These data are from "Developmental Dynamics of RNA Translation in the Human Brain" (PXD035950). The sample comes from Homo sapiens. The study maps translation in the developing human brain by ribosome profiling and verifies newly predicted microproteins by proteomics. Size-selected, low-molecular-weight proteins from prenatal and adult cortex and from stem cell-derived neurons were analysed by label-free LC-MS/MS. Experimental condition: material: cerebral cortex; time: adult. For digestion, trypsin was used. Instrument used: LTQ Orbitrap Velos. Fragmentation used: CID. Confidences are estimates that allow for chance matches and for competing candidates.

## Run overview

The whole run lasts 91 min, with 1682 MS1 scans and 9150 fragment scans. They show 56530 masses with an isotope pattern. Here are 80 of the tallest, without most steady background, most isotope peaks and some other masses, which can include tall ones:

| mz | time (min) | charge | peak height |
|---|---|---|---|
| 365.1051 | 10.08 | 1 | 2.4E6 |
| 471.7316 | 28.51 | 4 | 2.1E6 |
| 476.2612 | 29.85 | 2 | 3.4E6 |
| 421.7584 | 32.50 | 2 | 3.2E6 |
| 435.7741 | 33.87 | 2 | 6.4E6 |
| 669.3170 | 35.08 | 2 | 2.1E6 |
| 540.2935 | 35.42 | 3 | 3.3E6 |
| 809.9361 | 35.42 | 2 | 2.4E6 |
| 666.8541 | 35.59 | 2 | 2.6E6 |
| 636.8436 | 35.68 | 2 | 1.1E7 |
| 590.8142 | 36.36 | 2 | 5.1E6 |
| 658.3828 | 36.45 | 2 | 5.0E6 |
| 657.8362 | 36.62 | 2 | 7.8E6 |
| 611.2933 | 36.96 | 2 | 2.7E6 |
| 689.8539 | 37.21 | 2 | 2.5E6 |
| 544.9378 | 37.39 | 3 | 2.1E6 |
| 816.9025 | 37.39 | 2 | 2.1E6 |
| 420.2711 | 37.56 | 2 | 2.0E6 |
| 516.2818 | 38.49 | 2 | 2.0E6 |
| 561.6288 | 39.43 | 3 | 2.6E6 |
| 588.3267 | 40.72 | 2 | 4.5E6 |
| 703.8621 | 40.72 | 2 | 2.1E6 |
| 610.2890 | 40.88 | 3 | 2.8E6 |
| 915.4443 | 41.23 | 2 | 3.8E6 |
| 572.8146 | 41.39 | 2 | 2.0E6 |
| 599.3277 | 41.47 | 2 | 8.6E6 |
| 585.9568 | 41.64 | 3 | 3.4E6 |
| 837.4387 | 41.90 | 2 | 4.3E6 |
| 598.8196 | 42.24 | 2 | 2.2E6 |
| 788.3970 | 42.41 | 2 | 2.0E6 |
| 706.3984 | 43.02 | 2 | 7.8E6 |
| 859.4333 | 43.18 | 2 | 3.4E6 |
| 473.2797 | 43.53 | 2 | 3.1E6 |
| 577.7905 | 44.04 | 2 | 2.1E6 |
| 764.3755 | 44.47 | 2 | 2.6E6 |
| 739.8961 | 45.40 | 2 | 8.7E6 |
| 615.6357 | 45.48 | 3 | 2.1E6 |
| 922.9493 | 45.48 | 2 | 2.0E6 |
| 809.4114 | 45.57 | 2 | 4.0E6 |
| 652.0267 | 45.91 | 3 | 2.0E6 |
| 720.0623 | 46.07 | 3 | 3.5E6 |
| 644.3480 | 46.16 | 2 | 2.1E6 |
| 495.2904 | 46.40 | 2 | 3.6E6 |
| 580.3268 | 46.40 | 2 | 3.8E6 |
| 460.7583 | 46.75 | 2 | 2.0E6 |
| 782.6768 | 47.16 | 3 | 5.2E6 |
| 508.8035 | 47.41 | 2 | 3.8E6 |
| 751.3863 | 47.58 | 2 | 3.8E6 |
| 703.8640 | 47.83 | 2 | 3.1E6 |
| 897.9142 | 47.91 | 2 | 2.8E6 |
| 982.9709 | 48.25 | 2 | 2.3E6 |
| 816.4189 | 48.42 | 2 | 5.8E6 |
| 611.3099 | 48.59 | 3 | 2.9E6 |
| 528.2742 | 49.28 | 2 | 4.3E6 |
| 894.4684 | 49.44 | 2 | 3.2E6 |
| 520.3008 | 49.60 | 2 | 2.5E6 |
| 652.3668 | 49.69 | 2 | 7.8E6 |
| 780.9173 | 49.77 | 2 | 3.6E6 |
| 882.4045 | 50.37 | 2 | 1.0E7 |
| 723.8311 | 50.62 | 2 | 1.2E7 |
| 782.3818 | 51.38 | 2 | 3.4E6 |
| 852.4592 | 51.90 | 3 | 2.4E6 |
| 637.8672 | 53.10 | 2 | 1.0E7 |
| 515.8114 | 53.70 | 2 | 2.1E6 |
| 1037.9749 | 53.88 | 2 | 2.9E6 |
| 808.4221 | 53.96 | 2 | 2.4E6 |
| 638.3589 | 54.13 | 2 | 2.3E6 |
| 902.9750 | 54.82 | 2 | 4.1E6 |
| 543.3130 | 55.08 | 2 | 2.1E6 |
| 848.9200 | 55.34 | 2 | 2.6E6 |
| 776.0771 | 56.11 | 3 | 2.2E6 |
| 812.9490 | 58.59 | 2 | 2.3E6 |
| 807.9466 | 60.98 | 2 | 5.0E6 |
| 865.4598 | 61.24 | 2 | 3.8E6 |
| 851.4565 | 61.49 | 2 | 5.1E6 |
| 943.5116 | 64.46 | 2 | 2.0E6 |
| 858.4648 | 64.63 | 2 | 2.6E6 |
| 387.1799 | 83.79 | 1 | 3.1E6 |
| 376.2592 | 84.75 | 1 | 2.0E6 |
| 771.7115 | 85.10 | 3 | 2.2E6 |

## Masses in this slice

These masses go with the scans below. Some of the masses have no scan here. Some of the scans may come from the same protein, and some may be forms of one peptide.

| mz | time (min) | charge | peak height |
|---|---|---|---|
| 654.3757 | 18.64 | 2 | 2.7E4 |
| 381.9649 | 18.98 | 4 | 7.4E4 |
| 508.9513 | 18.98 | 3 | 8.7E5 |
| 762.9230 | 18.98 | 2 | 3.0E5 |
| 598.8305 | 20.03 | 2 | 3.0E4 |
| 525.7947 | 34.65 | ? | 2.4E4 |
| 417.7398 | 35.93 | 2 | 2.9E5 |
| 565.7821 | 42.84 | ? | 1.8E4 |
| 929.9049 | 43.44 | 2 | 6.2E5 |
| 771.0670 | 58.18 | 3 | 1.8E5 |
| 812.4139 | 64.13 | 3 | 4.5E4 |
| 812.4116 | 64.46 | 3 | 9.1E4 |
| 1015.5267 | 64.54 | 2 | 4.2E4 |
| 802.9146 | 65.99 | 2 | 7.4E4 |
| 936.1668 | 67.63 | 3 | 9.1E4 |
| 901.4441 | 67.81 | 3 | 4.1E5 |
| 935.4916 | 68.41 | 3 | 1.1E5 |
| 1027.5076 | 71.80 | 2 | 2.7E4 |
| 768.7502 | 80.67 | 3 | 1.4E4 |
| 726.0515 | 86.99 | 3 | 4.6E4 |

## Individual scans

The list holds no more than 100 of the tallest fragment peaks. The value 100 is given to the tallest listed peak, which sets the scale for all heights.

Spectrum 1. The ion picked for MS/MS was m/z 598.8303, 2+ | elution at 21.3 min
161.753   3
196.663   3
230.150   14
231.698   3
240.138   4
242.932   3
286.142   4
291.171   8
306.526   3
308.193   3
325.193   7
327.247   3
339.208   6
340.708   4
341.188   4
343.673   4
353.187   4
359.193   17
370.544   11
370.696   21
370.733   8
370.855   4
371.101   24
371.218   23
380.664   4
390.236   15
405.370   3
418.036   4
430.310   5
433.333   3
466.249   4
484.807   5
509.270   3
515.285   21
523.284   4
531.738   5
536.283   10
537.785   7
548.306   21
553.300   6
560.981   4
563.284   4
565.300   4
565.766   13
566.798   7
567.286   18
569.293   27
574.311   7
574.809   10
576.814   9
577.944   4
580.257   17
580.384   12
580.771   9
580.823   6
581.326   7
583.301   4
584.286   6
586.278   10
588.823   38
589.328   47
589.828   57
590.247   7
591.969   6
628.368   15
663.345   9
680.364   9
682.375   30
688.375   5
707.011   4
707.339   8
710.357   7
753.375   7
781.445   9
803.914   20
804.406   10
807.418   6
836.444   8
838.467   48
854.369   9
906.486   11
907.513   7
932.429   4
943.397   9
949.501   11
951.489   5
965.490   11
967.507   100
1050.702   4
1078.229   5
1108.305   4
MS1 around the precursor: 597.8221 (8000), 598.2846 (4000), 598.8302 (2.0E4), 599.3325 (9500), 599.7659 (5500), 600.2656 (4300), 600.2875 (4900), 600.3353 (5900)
Identified fragments: y7 at 682.375, y8 at 781.445, y9 at 838.467, y10 at 967.507, y11++ at 548.306, b2 at 230.150, b3 at 359.193, b5 at 515.285, b9 at 907.513, y6-H2O at 565.300, y10-H2O at 949.501, b3-H2O at 341.188, prec-H2O++ at 589.828
Candidate: TKEGVVHGVATV, probability 0.90

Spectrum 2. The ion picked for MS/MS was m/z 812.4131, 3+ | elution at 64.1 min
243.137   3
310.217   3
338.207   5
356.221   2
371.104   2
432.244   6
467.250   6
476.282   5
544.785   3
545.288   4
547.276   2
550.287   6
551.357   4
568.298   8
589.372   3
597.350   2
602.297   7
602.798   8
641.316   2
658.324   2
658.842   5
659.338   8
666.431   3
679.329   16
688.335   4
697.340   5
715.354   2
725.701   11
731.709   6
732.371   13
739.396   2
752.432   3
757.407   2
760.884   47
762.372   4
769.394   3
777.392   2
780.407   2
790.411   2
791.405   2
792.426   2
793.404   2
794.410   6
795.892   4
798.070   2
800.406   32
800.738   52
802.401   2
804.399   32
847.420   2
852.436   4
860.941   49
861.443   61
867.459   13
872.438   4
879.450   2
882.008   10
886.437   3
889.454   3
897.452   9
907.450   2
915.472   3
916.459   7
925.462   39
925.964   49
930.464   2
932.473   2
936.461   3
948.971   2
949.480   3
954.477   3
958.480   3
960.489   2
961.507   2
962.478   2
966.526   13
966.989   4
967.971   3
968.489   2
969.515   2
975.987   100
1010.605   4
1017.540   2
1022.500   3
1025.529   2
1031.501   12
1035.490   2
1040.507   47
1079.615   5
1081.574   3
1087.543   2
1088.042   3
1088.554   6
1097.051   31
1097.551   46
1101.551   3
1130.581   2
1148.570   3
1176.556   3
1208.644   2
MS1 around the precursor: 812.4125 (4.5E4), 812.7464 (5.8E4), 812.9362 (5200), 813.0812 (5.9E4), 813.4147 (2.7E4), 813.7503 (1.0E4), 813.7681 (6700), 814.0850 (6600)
Identified fragments: y4 at 432.244, y5 at 547.276, y8 at 889.454, y9 at 1017.540, y10 at 1088.554, y10++ at 544.785, y11++ at 602.297, y12++ at 658.842, y13++ at 732.371, y14++ at 760.884, y15++ at 804.399, y16++ at 860.941, y17++ at 925.462, y18++ at 975.987, y19++ at 1040.507, y20++ at 1097.051, y21+++ at 769.394, b2 at 243.137, b3 at 356.221, b6 at 715.354, b8 at 915.472, b20++ at 1087.543, y8-NH3 at 872.438, y15-NH3++ at 795.892, y16-NH3++ at 852.436, y17-H2O++ at 916.459, y18-H2O++ at 966.989, y19-H2O++ at 1031.501, y20-H2O++ at 1088.042, b3-H2O at 338.207, b4-H2O at 467.250, b5-H2O at 568.298, b6-H2O at 697.340, b8-H2O at 897.452, b9-H2O at 954.477, b10-H2O at 1101.551, b16-H2O++ at 886.437, b17-NH3++ at 936.461, y10++ iso1 at 545.288, y11++ iso1 at 602.798, y16++ iso1 at 861.443, y17++ iso1 at 925.964, y20++ iso1 at 1097.551
Candidate: ELLQ[Deamidated]TELSGFLDAQKDVDAVDK, probability 0.99

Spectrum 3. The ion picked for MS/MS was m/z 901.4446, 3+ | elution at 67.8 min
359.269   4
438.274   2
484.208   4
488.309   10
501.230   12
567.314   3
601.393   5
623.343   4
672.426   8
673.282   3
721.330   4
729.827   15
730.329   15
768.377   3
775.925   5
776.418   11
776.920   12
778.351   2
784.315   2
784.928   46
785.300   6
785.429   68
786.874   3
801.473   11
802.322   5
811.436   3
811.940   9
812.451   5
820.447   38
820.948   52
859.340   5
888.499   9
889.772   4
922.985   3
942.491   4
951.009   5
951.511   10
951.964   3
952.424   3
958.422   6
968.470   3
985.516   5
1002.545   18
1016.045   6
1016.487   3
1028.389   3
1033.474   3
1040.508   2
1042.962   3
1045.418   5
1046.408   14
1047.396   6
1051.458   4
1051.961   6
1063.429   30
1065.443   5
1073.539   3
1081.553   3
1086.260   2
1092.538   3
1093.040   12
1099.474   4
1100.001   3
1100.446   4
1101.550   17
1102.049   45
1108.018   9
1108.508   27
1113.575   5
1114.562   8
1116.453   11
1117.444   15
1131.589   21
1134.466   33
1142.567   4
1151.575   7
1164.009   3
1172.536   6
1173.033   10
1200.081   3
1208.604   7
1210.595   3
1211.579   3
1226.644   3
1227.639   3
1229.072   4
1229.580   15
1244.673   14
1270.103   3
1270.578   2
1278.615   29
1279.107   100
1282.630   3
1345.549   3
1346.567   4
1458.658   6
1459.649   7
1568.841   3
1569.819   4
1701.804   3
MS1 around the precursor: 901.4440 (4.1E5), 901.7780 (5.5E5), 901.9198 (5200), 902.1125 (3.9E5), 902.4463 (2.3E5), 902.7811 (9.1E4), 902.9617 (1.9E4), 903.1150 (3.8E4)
Identified fragments: y3 at 359.269, y4 at 488.309, y5 at 601.393, y6 at 672.426, y7 at 801.473, y8 at 888.499, y9 at 1002.545, y10 at 1131.589, y11 at 1244.673, y14 at 1568.841, y14++ at 784.928, y15++ at 820.447, y18++ at 951.009, y21++ at 1101.550, b5 at 501.230, b7 at 673.282, b8 at 802.322, b9 at 859.340, b11 at 1063.429, b12 at 1134.466, b14 at 1345.549, b15 at 1458.658, y9-NH3 at 985.516, y10-H2O at 1113.575, y10-NH3 at 1114.562, y11-H2O at 1226.644, y11-NH3 at 1227.639, y14-H2O++ at 775.925, y14-NH3++ at 776.418, y15-H2O++ at 811.436, y15-NH3++ at 811.940, y18-NH3++ at 942.491, y21-H2O++ at 1092.538, y21-NH3++ at 1093.040, y22-NH3++ at 1142.567, b5-NH3 at 484.208, b8-H2O at 784.315, b8-NH3 at 785.300, b11-H2O at 1045.418, b11-NH3 at 1046.408, b12-H2O at 1116.453, b12-NH3 at 1117.444, PNIL internal at 438.274, PNILE internal at 567.314, y14-NH3++ iso1 at 776.920, y14++ iso1 at 785.429, y15++ iso1 at 820.948, y18++ iso1 at 951.511, b15 iso1 at 1459.649
Candidate: DATNVGDEGGFAPNILENSEALELVK, probability 0.99

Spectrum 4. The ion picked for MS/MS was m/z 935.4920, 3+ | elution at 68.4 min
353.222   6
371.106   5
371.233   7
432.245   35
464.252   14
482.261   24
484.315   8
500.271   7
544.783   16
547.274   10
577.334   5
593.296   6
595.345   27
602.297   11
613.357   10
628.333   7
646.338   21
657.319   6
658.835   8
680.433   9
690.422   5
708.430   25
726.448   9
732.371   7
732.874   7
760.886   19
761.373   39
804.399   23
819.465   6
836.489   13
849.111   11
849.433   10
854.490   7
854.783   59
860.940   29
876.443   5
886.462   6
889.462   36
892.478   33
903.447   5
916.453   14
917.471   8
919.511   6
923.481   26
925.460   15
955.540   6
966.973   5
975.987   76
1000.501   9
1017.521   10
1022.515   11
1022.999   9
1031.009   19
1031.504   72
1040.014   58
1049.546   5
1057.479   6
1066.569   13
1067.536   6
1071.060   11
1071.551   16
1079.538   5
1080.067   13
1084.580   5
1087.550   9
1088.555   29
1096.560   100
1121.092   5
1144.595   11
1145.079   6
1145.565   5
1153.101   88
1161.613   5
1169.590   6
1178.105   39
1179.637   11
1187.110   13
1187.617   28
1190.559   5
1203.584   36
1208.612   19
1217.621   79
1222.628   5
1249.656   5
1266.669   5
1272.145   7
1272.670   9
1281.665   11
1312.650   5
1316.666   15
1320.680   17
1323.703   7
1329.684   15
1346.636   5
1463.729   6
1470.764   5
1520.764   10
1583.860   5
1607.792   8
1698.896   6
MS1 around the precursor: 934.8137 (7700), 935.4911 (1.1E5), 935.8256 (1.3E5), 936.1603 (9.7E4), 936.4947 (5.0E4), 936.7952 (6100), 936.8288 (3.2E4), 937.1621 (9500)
Against scan 2, the neutral mass is about 369.24 Da heavier. Shared peaks include scan 2's y11++, y12++, y13++, y14++, y15++, y16++, y17++ and y18++. Shifted by that mass, divided by the ion's charge: that scan's b6 to 1084.580 (b9 here), y20++ to 1281.665 (y23++ here), y21+++ to 892.478 (y24+++ here).
Identified fragments: y4 at 432.245, y5 at 547.274, y6 at 646.338, y7 at 761.373, y8 at 889.462, y9 at 1017.521, y10 at 1088.555, y10++ at 544.783, y11 at 1203.584, y11++ at 602.297, y12 at 1316.666, y12++ at 658.835, y13 at 1463.729, y13++ at 732.371, y14 at 1520.764, y14++ at 760.886, y15 at 1607.792, y15++ at 804.399, y16++ at 860.940, y17++ at 925.460, y18++ at 975.987, y19++ at 1040.014, y20++ at 1096.560, y21++ at 1153.101, y22++ at 1217.621, y23++ at 1281.665, y23+++ at 854.783, y24+++ at 892.478, b3 at 371.233, b4 at 500.271, b5 at 613.357, b6 at 726.448, b7 at 854.490, b8 at 955.540, b9 at 1084.580, b19++ at 1080.067, b21++ at 1187.110, b22++ at 1222.628, b24++ at 1329.684, y6-H2O at 628.333, y9-NH3 at 1000.501, y11-H2O++ at 593.296, y17-H2O++ at 916.453, y18-H2O++ at 966.973, y19-H2O++ at 1031.009, y19-NH3++ at 1031.504, y20-H2O++ at 1087.550, y21-NH3++ at 1144.595, y22-H2O++ at 1208.612, y23-H2O++ at 1272.670, b3-H2O at 353.222, b4-H2O at 482.261, b5-H2O at 595.345, b6-H2O at 708.430, b7-H2O at 836.489, b9-H2O at 1066.569, b12-H2O at 1323.703, b13-H2O at 1470.764, b14-H2O at 1583.860, b15-H2O at 1698.896, b19-H2O++ at 1071.060, b20-NH3++ at 1121.092, b21-H2O++ at 1178.105, b24-H2O++ at 1320.680, LKEL internal at 484.315, y13++ iso1 at 732.874, b21++ iso1 at 1187.617
Candidate: ELKELLQTELSGFLDAQKDVDAVDK, probability 0.99

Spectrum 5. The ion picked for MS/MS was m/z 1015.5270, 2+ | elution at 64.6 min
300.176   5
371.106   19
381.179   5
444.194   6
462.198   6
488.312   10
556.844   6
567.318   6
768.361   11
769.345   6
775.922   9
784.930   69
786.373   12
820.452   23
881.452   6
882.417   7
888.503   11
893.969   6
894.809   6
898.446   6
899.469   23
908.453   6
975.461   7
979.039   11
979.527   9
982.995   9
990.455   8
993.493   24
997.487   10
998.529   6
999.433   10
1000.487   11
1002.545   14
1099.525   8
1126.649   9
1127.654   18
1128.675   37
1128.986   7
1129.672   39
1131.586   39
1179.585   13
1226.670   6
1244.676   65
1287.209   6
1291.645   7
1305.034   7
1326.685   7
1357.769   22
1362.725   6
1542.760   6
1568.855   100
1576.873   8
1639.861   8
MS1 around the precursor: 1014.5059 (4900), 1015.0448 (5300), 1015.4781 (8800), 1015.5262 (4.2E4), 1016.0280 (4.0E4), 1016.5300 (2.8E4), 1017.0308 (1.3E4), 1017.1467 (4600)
Relative to scan 3, this peptide measures about 672.27 Da lighter. The peaks in common include scan 3's y4, y8, y9, y10, y11, y14, y14++ and y15++. Moved by the same mass: scan 3's b12 to 462.198 (b5 here), b15 to 786.373 (b8 here).
Identified fragments: y4 at 488.312, y8 at 888.503, y9 at 1002.545, y10 at 1131.586, y11 at 1244.676, y12 at 1357.769, y14 at 1568.855, y14++ at 784.930, y15 at 1639.861, y15++ at 820.452, y16++ at 893.969, b5 at 462.198, b8 at 786.373, b9 at 899.469, b15 at 1542.760, y11-H2O at 1226.670, y14-H2O++ at 775.922, b5-H2O at 444.194, b8-H2O at 768.361, b8-NH3 at 769.345, b9-H2O at 881.452, PNILE internal at 567.318
Candidate: EGGFAPNILENSEALELVK, probability 0.99

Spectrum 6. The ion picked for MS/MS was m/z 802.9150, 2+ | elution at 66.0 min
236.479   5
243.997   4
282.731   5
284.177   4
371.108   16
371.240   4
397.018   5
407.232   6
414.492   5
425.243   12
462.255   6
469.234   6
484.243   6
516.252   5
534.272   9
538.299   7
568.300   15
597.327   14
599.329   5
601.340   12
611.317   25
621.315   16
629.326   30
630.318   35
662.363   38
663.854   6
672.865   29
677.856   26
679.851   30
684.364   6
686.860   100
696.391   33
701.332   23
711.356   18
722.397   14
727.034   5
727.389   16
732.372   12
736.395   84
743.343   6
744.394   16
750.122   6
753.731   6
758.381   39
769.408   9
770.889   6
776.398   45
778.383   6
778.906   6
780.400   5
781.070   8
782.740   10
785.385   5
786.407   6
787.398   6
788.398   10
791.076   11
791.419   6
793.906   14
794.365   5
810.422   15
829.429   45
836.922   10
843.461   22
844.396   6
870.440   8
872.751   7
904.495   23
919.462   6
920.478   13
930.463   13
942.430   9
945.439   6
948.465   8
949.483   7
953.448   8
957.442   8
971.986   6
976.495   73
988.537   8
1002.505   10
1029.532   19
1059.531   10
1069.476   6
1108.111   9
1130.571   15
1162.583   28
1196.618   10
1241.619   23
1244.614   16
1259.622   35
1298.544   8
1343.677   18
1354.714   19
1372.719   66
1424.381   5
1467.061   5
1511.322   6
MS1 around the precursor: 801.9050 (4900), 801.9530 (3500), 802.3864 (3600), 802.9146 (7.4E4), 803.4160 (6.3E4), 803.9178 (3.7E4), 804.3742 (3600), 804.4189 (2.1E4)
Identified fragments: y6 at 701.332, y7 at 829.429, y8 at 976.495, y9 at 1162.583, b5 at 629.326, b6 at 776.398, b7 at 904.495, b9 at 1130.571, b10 at 1259.622, b10++ at 630.318, b11 at 1372.719, b11++ at 686.860, b12++ at 736.395, b4-H2O at 425.243, b5-H2O at 611.317, b6-H2O at 758.381, b10-H2O at 1241.619, b10-H2O++ at 621.315, b11-H2O at 1354.714, b11-H2O++ at 677.856, b12-H2O++ at 727.389, prec-H2O++ at 793.906, KPEE internal at 484.243, SLWF internal at 534.272, PEELV internal at 568.300
Candidate: EISLWFKPEELVD, probability 0.99

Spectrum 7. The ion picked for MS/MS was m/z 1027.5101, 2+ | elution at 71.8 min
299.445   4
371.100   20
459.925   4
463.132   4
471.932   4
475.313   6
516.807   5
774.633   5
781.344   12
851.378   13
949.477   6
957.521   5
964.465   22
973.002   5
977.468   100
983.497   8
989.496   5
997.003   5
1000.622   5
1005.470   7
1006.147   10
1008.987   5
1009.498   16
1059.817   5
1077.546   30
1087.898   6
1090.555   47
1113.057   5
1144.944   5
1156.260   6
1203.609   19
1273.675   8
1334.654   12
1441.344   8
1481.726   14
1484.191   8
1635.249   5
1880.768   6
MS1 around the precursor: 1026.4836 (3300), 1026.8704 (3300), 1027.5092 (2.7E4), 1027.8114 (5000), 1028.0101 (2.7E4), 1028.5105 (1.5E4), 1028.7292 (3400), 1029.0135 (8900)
Identified fragments: y7 at 781.344, y9 at 977.468, y10 at 1090.555, y12 at 1334.654, y13 at 1481.726, b7 at 851.378, b8 at 964.465, b9 at 1077.546, b11 at 1273.675
Candidate: LAMQEFMILPVGAESFRD, probability 0.90

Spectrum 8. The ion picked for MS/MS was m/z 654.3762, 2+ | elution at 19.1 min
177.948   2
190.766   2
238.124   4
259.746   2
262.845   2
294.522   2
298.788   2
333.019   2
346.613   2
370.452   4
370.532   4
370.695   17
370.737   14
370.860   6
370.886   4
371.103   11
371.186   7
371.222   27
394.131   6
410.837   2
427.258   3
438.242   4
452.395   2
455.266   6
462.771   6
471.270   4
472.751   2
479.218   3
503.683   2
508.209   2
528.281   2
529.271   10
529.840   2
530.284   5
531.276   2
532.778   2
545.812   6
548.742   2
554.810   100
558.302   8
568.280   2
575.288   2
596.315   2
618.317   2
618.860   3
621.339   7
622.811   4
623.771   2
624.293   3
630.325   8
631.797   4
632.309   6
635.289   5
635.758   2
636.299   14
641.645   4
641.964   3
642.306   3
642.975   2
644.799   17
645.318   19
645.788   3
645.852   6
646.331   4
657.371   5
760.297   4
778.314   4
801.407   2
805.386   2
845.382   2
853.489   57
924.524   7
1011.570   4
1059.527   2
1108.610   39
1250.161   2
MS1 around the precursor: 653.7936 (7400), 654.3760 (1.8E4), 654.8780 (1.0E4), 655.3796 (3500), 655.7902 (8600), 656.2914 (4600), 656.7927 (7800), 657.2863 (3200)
Identified fragments: y5 at 471.270, y6 at 558.302, y7 at 657.371, y9 at 853.489, y10 at 924.524, y10++ at 462.771, y11 at 1011.570, y12 at 1108.610, y12++ at 554.810, y13++ at 618.860, b5 at 455.266, y12-H2O++ at 545.812, b5-NH3 at 438.242, prec-NH3++ at 645.852
Candidate: AKPSAPVVSGPAAR, probability 0.99

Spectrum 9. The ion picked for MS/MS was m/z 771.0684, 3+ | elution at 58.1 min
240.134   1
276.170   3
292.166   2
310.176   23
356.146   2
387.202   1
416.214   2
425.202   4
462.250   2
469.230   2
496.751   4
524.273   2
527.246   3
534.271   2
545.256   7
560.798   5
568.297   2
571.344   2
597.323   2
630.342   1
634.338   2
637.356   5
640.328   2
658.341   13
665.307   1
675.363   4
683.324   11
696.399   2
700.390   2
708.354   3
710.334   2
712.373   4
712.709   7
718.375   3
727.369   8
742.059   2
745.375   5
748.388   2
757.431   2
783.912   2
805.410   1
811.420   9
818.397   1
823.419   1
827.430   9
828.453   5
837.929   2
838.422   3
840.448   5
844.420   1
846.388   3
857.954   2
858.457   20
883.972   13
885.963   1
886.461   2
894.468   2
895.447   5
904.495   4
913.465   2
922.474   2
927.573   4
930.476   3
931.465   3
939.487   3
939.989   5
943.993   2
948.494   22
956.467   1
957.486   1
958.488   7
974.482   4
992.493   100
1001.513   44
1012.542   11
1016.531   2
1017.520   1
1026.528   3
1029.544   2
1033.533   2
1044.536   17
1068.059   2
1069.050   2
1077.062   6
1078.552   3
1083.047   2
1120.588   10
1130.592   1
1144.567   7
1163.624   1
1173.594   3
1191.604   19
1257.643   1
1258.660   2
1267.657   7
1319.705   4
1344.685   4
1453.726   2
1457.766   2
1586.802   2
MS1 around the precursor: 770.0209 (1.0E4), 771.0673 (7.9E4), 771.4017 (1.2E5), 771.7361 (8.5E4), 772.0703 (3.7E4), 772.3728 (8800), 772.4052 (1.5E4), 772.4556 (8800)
Identified fragments: y2 at 310.176, y3 at 425.202, y4 at 524.273, y5 at 637.356, y7 at 895.447, y8 at 992.493, y8++ at 496.751, y9 at 1120.588, y9++ at 560.798, y10 at 1267.657, y10++ at 634.338, y11 at 1453.726, y11++ at 727.369, y12++ at 783.912, y13++ at 827.430, y14++ at 883.972, y15++ at 948.494, y16++ at 1012.542, y16+++ at 675.363, y17++ at 1077.062, y17+++ at 718.375, y18+++ at 742.059, b4 at 416.214, b5 at 545.256, b6 at 658.341, b7 at 745.375, b8 at 858.457, b9 at 1044.536, b10 at 1191.604, b11 at 1319.705, b14++ at 837.929, b15++ at 894.468, b16++ at 943.993, b17++ at 1001.513, b18++ at 1083.047, y2-H2O at 292.166, y6-H2O at 748.388, y8-H2O at 974.482, y15-H2O++ at 939.487, y15-NH3++ at 939.989, y17-H2O++ at 1068.059, b5-H2O at 527.246, b6-H2O at 640.328, b8-H2O at 840.448, b9-H2O at 1026.528, b10-H2O at 1173.594, a6 at 630.342, FK internal at 276.170, PEE internal at 356.146, SLW internal at 387.202, WFK internal at 462.250, PEEL internal at 469.230, SLWF internal at 534.271, PEELV internal at 568.297, PEELVD internal at 683.324
Candidate: SAEKEISLWFKPEELVDYK, probability 0.99

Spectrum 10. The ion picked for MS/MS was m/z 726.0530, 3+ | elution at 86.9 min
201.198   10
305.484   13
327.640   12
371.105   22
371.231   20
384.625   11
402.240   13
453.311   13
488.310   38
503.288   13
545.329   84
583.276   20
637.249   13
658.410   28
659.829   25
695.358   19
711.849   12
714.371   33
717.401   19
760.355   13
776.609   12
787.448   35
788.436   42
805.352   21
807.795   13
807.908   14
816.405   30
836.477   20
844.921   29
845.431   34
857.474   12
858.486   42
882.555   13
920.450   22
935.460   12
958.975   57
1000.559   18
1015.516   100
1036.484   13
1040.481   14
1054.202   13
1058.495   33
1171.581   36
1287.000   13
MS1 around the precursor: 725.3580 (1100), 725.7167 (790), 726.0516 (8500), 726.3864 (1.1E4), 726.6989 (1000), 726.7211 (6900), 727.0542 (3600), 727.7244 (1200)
Identified fragments: y4 at 488.310, y5 at 545.329, y6 at 658.410, y7 at 787.448, y8 at 858.486, y9++ at 503.288, y15++ at 788.436, b7 at 714.371, b11 at 1058.495, b12 at 1171.581, y16-NH3++ at 836.477, b6-H2O at 583.276, b11-H2O at 1040.481, LLSG internal at 371.231
Candidate: ESGDVLLSGAEIFAELGEVIK, probability 0.90

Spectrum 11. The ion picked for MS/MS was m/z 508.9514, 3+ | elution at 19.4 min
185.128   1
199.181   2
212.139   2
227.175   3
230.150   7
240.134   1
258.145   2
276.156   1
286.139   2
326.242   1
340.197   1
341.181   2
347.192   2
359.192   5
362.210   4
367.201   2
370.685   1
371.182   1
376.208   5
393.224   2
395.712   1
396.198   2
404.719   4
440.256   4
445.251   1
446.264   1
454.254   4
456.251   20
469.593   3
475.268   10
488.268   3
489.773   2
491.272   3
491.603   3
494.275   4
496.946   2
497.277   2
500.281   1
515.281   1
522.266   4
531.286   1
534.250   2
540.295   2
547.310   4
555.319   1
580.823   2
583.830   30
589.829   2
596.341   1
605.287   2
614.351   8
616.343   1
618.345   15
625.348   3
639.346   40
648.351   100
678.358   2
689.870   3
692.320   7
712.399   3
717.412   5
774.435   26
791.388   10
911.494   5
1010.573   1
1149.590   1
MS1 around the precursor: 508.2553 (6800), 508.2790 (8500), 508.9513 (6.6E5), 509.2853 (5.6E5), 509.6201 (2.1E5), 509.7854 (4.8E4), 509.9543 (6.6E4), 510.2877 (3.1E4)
Relative to scan 1, this peptide measures about 328.19 Da heavier. Recurring here: that scan's b2, b3 and b5. Moved by the same mass, divided by the ion's charge: that scan's y11++ to 712.399 (y14++ here).
Identified fragments: y2 at 276.156, y3 at 347.192, y4 at 446.264, y5 at 547.310, y6 at 618.345, y7 at 717.412, y8 at 774.435, y9 at 911.494, y9++ at 456.251, y11++ at 555.319, y12++ at 583.830, y13++ at 648.351, y14++ at 712.399, y14+++ at 475.268, b2 at 230.150, b3 at 359.192, b5 at 515.281, b5++ at 258.145, b6 at 614.351, b7++ at 376.208, b8++ at 404.719, b9++ at 454.254, b10++ at 489.773, b11++ at 540.295, b12++ at 589.829, b13++ at 625.348, b14++ at 689.870, y13-H2O++ at 639.346, b2-H2O at 212.139, b3-H2O at 341.181, b5-H2O at 497.277, b6-H2O at 596.341, b7-H2O++ at 367.201, b8-H2O++ at 395.712, b9-H2O++ at 445.251, b11-H2O++ at 531.286, b12-H2O++ at 580.823, b13-H2O++ at 616.343, EGV internal at 286.139, GVVH internal at 393.224
Candidate: TKEGVVHGVATVAEK, probability 0.99

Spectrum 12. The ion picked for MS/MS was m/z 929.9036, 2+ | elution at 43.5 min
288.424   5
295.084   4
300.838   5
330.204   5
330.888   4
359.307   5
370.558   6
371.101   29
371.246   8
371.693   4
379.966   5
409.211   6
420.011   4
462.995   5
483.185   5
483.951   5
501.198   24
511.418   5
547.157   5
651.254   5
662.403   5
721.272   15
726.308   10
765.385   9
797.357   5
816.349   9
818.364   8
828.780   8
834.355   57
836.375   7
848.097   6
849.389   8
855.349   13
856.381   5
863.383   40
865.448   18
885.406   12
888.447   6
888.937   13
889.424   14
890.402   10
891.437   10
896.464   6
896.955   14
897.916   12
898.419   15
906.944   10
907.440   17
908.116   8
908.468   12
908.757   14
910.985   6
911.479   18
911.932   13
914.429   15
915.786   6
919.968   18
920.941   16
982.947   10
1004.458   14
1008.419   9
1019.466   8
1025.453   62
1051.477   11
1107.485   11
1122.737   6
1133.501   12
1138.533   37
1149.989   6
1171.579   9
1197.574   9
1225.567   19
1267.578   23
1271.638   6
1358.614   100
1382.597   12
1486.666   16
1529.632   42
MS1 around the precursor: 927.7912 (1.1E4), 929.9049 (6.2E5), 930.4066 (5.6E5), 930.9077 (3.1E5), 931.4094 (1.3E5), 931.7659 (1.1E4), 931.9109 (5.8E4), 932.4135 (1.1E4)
Identified fragments: y6 at 721.272, y7 at 834.355, y9 at 1004.458, y10 at 1133.501, y12 at 1358.614, y14 at 1486.666, b5 at 501.198, b7 at 726.308, b8 at 855.349, b10 at 1025.453, b11 at 1138.533, b12 at 1267.578, b13 at 1382.597, b14 at 1529.632, y7-H2O at 816.349, b5-H2O at 483.185, b10-NH3 at 1008.419
Candidate: NEEGAPQEGILEDM[Oxidation]PVD, probability 0.99

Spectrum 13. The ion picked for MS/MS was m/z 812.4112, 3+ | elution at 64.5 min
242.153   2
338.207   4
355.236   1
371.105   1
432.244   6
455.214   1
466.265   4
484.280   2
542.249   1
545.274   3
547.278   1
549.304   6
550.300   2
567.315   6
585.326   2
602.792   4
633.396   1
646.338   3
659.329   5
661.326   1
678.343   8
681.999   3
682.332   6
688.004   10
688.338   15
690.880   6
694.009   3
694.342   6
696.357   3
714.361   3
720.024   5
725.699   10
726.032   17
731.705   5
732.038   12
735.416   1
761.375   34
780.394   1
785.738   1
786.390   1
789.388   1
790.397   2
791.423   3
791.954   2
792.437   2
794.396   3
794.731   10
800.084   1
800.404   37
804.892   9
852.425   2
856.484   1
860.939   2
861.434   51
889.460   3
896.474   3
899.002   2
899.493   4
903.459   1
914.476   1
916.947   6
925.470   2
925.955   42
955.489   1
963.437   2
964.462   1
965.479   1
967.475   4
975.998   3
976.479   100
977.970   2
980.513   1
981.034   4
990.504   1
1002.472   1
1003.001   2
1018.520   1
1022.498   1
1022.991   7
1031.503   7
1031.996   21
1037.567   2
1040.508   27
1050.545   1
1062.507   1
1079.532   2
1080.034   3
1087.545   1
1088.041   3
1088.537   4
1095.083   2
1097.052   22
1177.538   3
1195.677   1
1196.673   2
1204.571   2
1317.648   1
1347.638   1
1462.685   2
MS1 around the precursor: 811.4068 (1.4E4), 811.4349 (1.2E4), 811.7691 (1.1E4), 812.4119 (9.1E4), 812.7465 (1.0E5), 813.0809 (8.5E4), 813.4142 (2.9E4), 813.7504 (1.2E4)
Same precursor as scan 2 and at about the same time. A modification may sit on another residue here, which would move the fragments between the two sites. Recurring here: scan 2's b20++, y4, y5, y8, y19++ and y20++.
Identified fragments: y4 at 432.244, y5 at 547.278, y6 at 646.338, y7 at 761.375, y8 at 889.460, y9 at 1018.520, y10++ at 545.274, y11 at 1204.571, y11++ at 602.792, y12 at 1317.648, y12++ at 659.329, y15++ at 804.892, y16++ at 861.434, y17++ at 925.955, y18++ at 976.479, y19++ at 1040.508, y19+++ at 694.009, y20++ at 1097.052, y20+++ at 731.705, b4 at 484.280, b5 at 585.326, b6 at 714.361, b8 at 914.476, b20++ at 1087.545, y16-H2O++ at 852.425, y17-H2O++ at 916.947, y18-H2O++ at 967.475, y19-H2O++ at 1031.503, y19-NH3++ at 1031.996, y20-H2O++ at 1088.041, y20-NH3++ at 1088.537, b3-H2O at 338.207, b4-H2O at 466.265, b5-H2O at 567.315, b6-H2O at 696.357, b8-H2O at 896.474, LLQ internal at 355.236, y19+++ iso1 at 694.342, y20+++ iso1 at 732.038
Candidate: ELLQTELSGFLDAQ[Deamidated]KDVDAVDK, probability 0.98

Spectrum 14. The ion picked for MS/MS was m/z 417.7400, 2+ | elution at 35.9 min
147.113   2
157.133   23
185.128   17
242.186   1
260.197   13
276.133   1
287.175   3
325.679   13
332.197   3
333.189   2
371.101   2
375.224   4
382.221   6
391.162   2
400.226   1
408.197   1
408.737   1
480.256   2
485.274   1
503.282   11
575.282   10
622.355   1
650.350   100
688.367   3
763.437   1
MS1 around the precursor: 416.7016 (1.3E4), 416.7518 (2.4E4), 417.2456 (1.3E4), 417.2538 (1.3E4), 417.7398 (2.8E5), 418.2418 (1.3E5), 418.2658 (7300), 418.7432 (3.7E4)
Identified fragments: y1 at 147.113, y2 at 260.197, y3 at 375.224, y4 at 503.282, y5 at 650.350, y5++ at 325.679, y6 at 763.437, y6++ at 382.221, b2 at 185.128, b3 at 332.197, b5 at 575.282, b6 at 688.367, y2-H2O at 242.186, y4-H2O at 485.274, a2 at 157.133, prec-H2O++ at 408.737, FQ internal at 276.133, FQD internal at 391.162
Candidate: ALFQDIK, probability 0.99

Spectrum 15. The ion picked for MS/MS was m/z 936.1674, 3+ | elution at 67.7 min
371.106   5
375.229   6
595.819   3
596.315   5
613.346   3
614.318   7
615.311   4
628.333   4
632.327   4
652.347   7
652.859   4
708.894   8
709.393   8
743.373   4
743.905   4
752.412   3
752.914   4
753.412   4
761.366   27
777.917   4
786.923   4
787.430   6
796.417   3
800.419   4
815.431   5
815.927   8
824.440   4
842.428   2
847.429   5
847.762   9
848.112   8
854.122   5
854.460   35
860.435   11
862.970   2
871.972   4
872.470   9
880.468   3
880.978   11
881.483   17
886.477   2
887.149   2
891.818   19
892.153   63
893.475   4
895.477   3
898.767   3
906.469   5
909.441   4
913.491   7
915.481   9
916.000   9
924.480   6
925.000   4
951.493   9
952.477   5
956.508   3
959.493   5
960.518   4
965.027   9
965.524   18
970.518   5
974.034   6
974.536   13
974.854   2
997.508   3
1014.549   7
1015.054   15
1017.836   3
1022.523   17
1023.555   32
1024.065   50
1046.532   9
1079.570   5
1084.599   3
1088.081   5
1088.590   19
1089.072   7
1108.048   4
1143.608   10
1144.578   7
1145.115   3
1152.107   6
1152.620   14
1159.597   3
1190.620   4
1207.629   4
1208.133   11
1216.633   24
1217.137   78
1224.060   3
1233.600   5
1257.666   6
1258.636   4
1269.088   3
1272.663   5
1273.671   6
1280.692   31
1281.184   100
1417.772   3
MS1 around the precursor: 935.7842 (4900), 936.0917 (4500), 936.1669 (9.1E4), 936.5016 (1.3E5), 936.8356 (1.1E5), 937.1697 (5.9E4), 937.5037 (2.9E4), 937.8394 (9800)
Identified fragments: y3 at 375.229, y5 at 632.327, y6 at 761.366, y7 at 860.435, y8 at 959.493, y9 at 1046.532, y11 at 1216.633, b9 at 951.493, b10 at 1022.523, b12 at 1190.620, b12++ at 595.819, b13++ at 652.347, b14++ at 708.894, b15++ at 752.412, b17++ at 824.440, b18++ at 880.978, b19++ at 924.480, b20++ at 974.034, b21++ at 1023.555, b22++ at 1088.081, b23++ at 1152.107, b25++ at 1280.692, y5-H2O at 614.318, y7-H2O at 842.428, y15-NH3++ at 800.419, b15-NH3++ at 743.905, b16-H2O++ at 786.923, b16-NH3++ at 787.430, b17-H2O++ at 815.431, b17-NH3++ at 815.927, b18-H2O++ at 871.972, b18-NH3++ at 872.470, b19-H2O++ at 915.481, b19-NH3++ at 916.000, b20-H2O++ at 965.027, b20-NH3++ at 965.524, b21-H2O++ at 1014.549, b21-NH3++ at 1015.054, b22-NH3++ at 1079.570, b23-NH3++ at 1143.608, b24-H2O++ at 1207.629, b24-NH3++ at 1208.133, b14++ iso1 at 709.393, b15++ iso1 at 752.914, b15++ iso2 at 753.412, b18++ iso1 at 881.483, b20++ iso1 at 974.536, b21++ iso1 at 1024.065
Candidate: AVDHINSTIAPALISSGLSVVEQEKLD, probability 0.99

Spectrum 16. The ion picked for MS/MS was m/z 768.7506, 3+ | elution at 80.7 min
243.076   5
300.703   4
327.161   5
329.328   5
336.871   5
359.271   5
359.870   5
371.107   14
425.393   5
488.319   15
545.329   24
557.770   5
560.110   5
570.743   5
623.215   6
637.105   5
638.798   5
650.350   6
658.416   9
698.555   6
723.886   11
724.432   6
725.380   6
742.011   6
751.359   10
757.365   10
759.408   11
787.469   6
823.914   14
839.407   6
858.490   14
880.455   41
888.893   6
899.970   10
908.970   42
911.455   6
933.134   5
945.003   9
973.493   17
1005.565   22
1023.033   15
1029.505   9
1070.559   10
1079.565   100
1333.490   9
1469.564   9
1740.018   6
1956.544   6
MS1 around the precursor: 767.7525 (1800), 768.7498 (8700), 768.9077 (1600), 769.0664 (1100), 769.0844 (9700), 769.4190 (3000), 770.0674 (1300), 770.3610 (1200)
Relative to scan 10, the neutral mass is about 128.09 Da heavier. The peaks in common include scan 10's y5, y6 and y8.
Identified fragments: y3 at 359.271, y5 at 545.329, y6 at 658.416, y7 at 787.469, y8 at 858.490, y9 at 1005.565, b13++ at 650.350, b14++ at 723.886, b15++ at 759.408, b16++ at 823.914, b17++ at 880.455, b18++ at 908.970, b19++ at 973.493, b20++ at 1023.033, b21++ at 1079.565, b3-H2O at 327.161, b18-H2O++ at 899.970, b21-H2O++ at 1070.559
Candidate: KESGDVLLSGAEIFAELGEVIK, probability 0.90

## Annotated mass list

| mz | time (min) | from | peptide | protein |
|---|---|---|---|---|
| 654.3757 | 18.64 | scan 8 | AKPSAPVVSGPAAR | SIRPA (or a close relative) |
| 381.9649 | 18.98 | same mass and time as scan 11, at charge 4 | TKEGVVHGVATVAEK | SNCA |
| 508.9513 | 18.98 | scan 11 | TKEGVVHGVATVAEK | SNCA |
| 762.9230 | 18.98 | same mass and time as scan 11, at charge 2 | TKEGVVHGVATVAEK | SNCA |
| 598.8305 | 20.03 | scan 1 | TKEGVVHGVATV | SNCA |
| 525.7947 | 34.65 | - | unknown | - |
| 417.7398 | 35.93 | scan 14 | ALFQDIK | FTL |
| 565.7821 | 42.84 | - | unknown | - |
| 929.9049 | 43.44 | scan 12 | NEEGAPQEGILEDM[Oxidation]PVD | SNCA |
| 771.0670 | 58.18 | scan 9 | SAEKEISLWFKPEELVDYK | NME2 (or a close relative) |
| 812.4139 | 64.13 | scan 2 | ELLQ[Deamidated]TELSGFLDAQKDVDAVDK | S100A1 |
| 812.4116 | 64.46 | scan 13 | ELLQTELSGFLDAQ[Deamidated]KDVDAVDK | S100A1 |
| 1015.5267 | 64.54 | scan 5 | EGGFAPNILENSEALELVK | ENO2 |
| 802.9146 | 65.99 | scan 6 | EISLWFKPEELVD | NME2 (or a close relative) |
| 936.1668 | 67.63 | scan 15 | AVDHINSTIAPALISSGLSVVEQEKLD | ENO2 |
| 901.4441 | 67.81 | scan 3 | DATNVGDEGGFAPNILENSEALELVK | ENO2 |
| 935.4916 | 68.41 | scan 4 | ELKELLQTELSGFLDAQKDVDAVDK | S100A1 |
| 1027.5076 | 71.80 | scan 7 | LAMQEFMILPVGAESFRD | ENO2 |
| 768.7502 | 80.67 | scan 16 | KESGDVLLSGAEIFAELGEVIK | CRYM |
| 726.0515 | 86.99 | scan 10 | ESGDVLLSGAEIFAELGEVIK | CRYM |

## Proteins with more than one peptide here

- Scans 1, 11 and 12: 3 peptides of Alpha-synuclein (SNCA, P37840). These scans cover residues 44-58 and 103-119 of its 140 residues.
- Scans 2, 4 and 13: 2 peptides of Protein S100-A1 (S100A1, P23297). These scans cover residues 33-57 of its 94 residues.
- Scans 3, 5, 7 and 15: 4 peptides of Gamma-enolase (ENO2, P09104). These scans cover residues 65-91, 163-180 and 203-228 of its 434 residues.
- Scans 6 and 9: 2 peptides of Isoform 3 of Nucleoside diphosphate kinase B (NME2, P22392-2). These scans cover residues 240-258 of its 267 residues. Each could also come from a close relative.
- Scans 10 and 16: 2 peptides of Ketimine reductase mu-crystallin (CRYM, Q14894). These scans cover residues 256-277 of its 314 residues.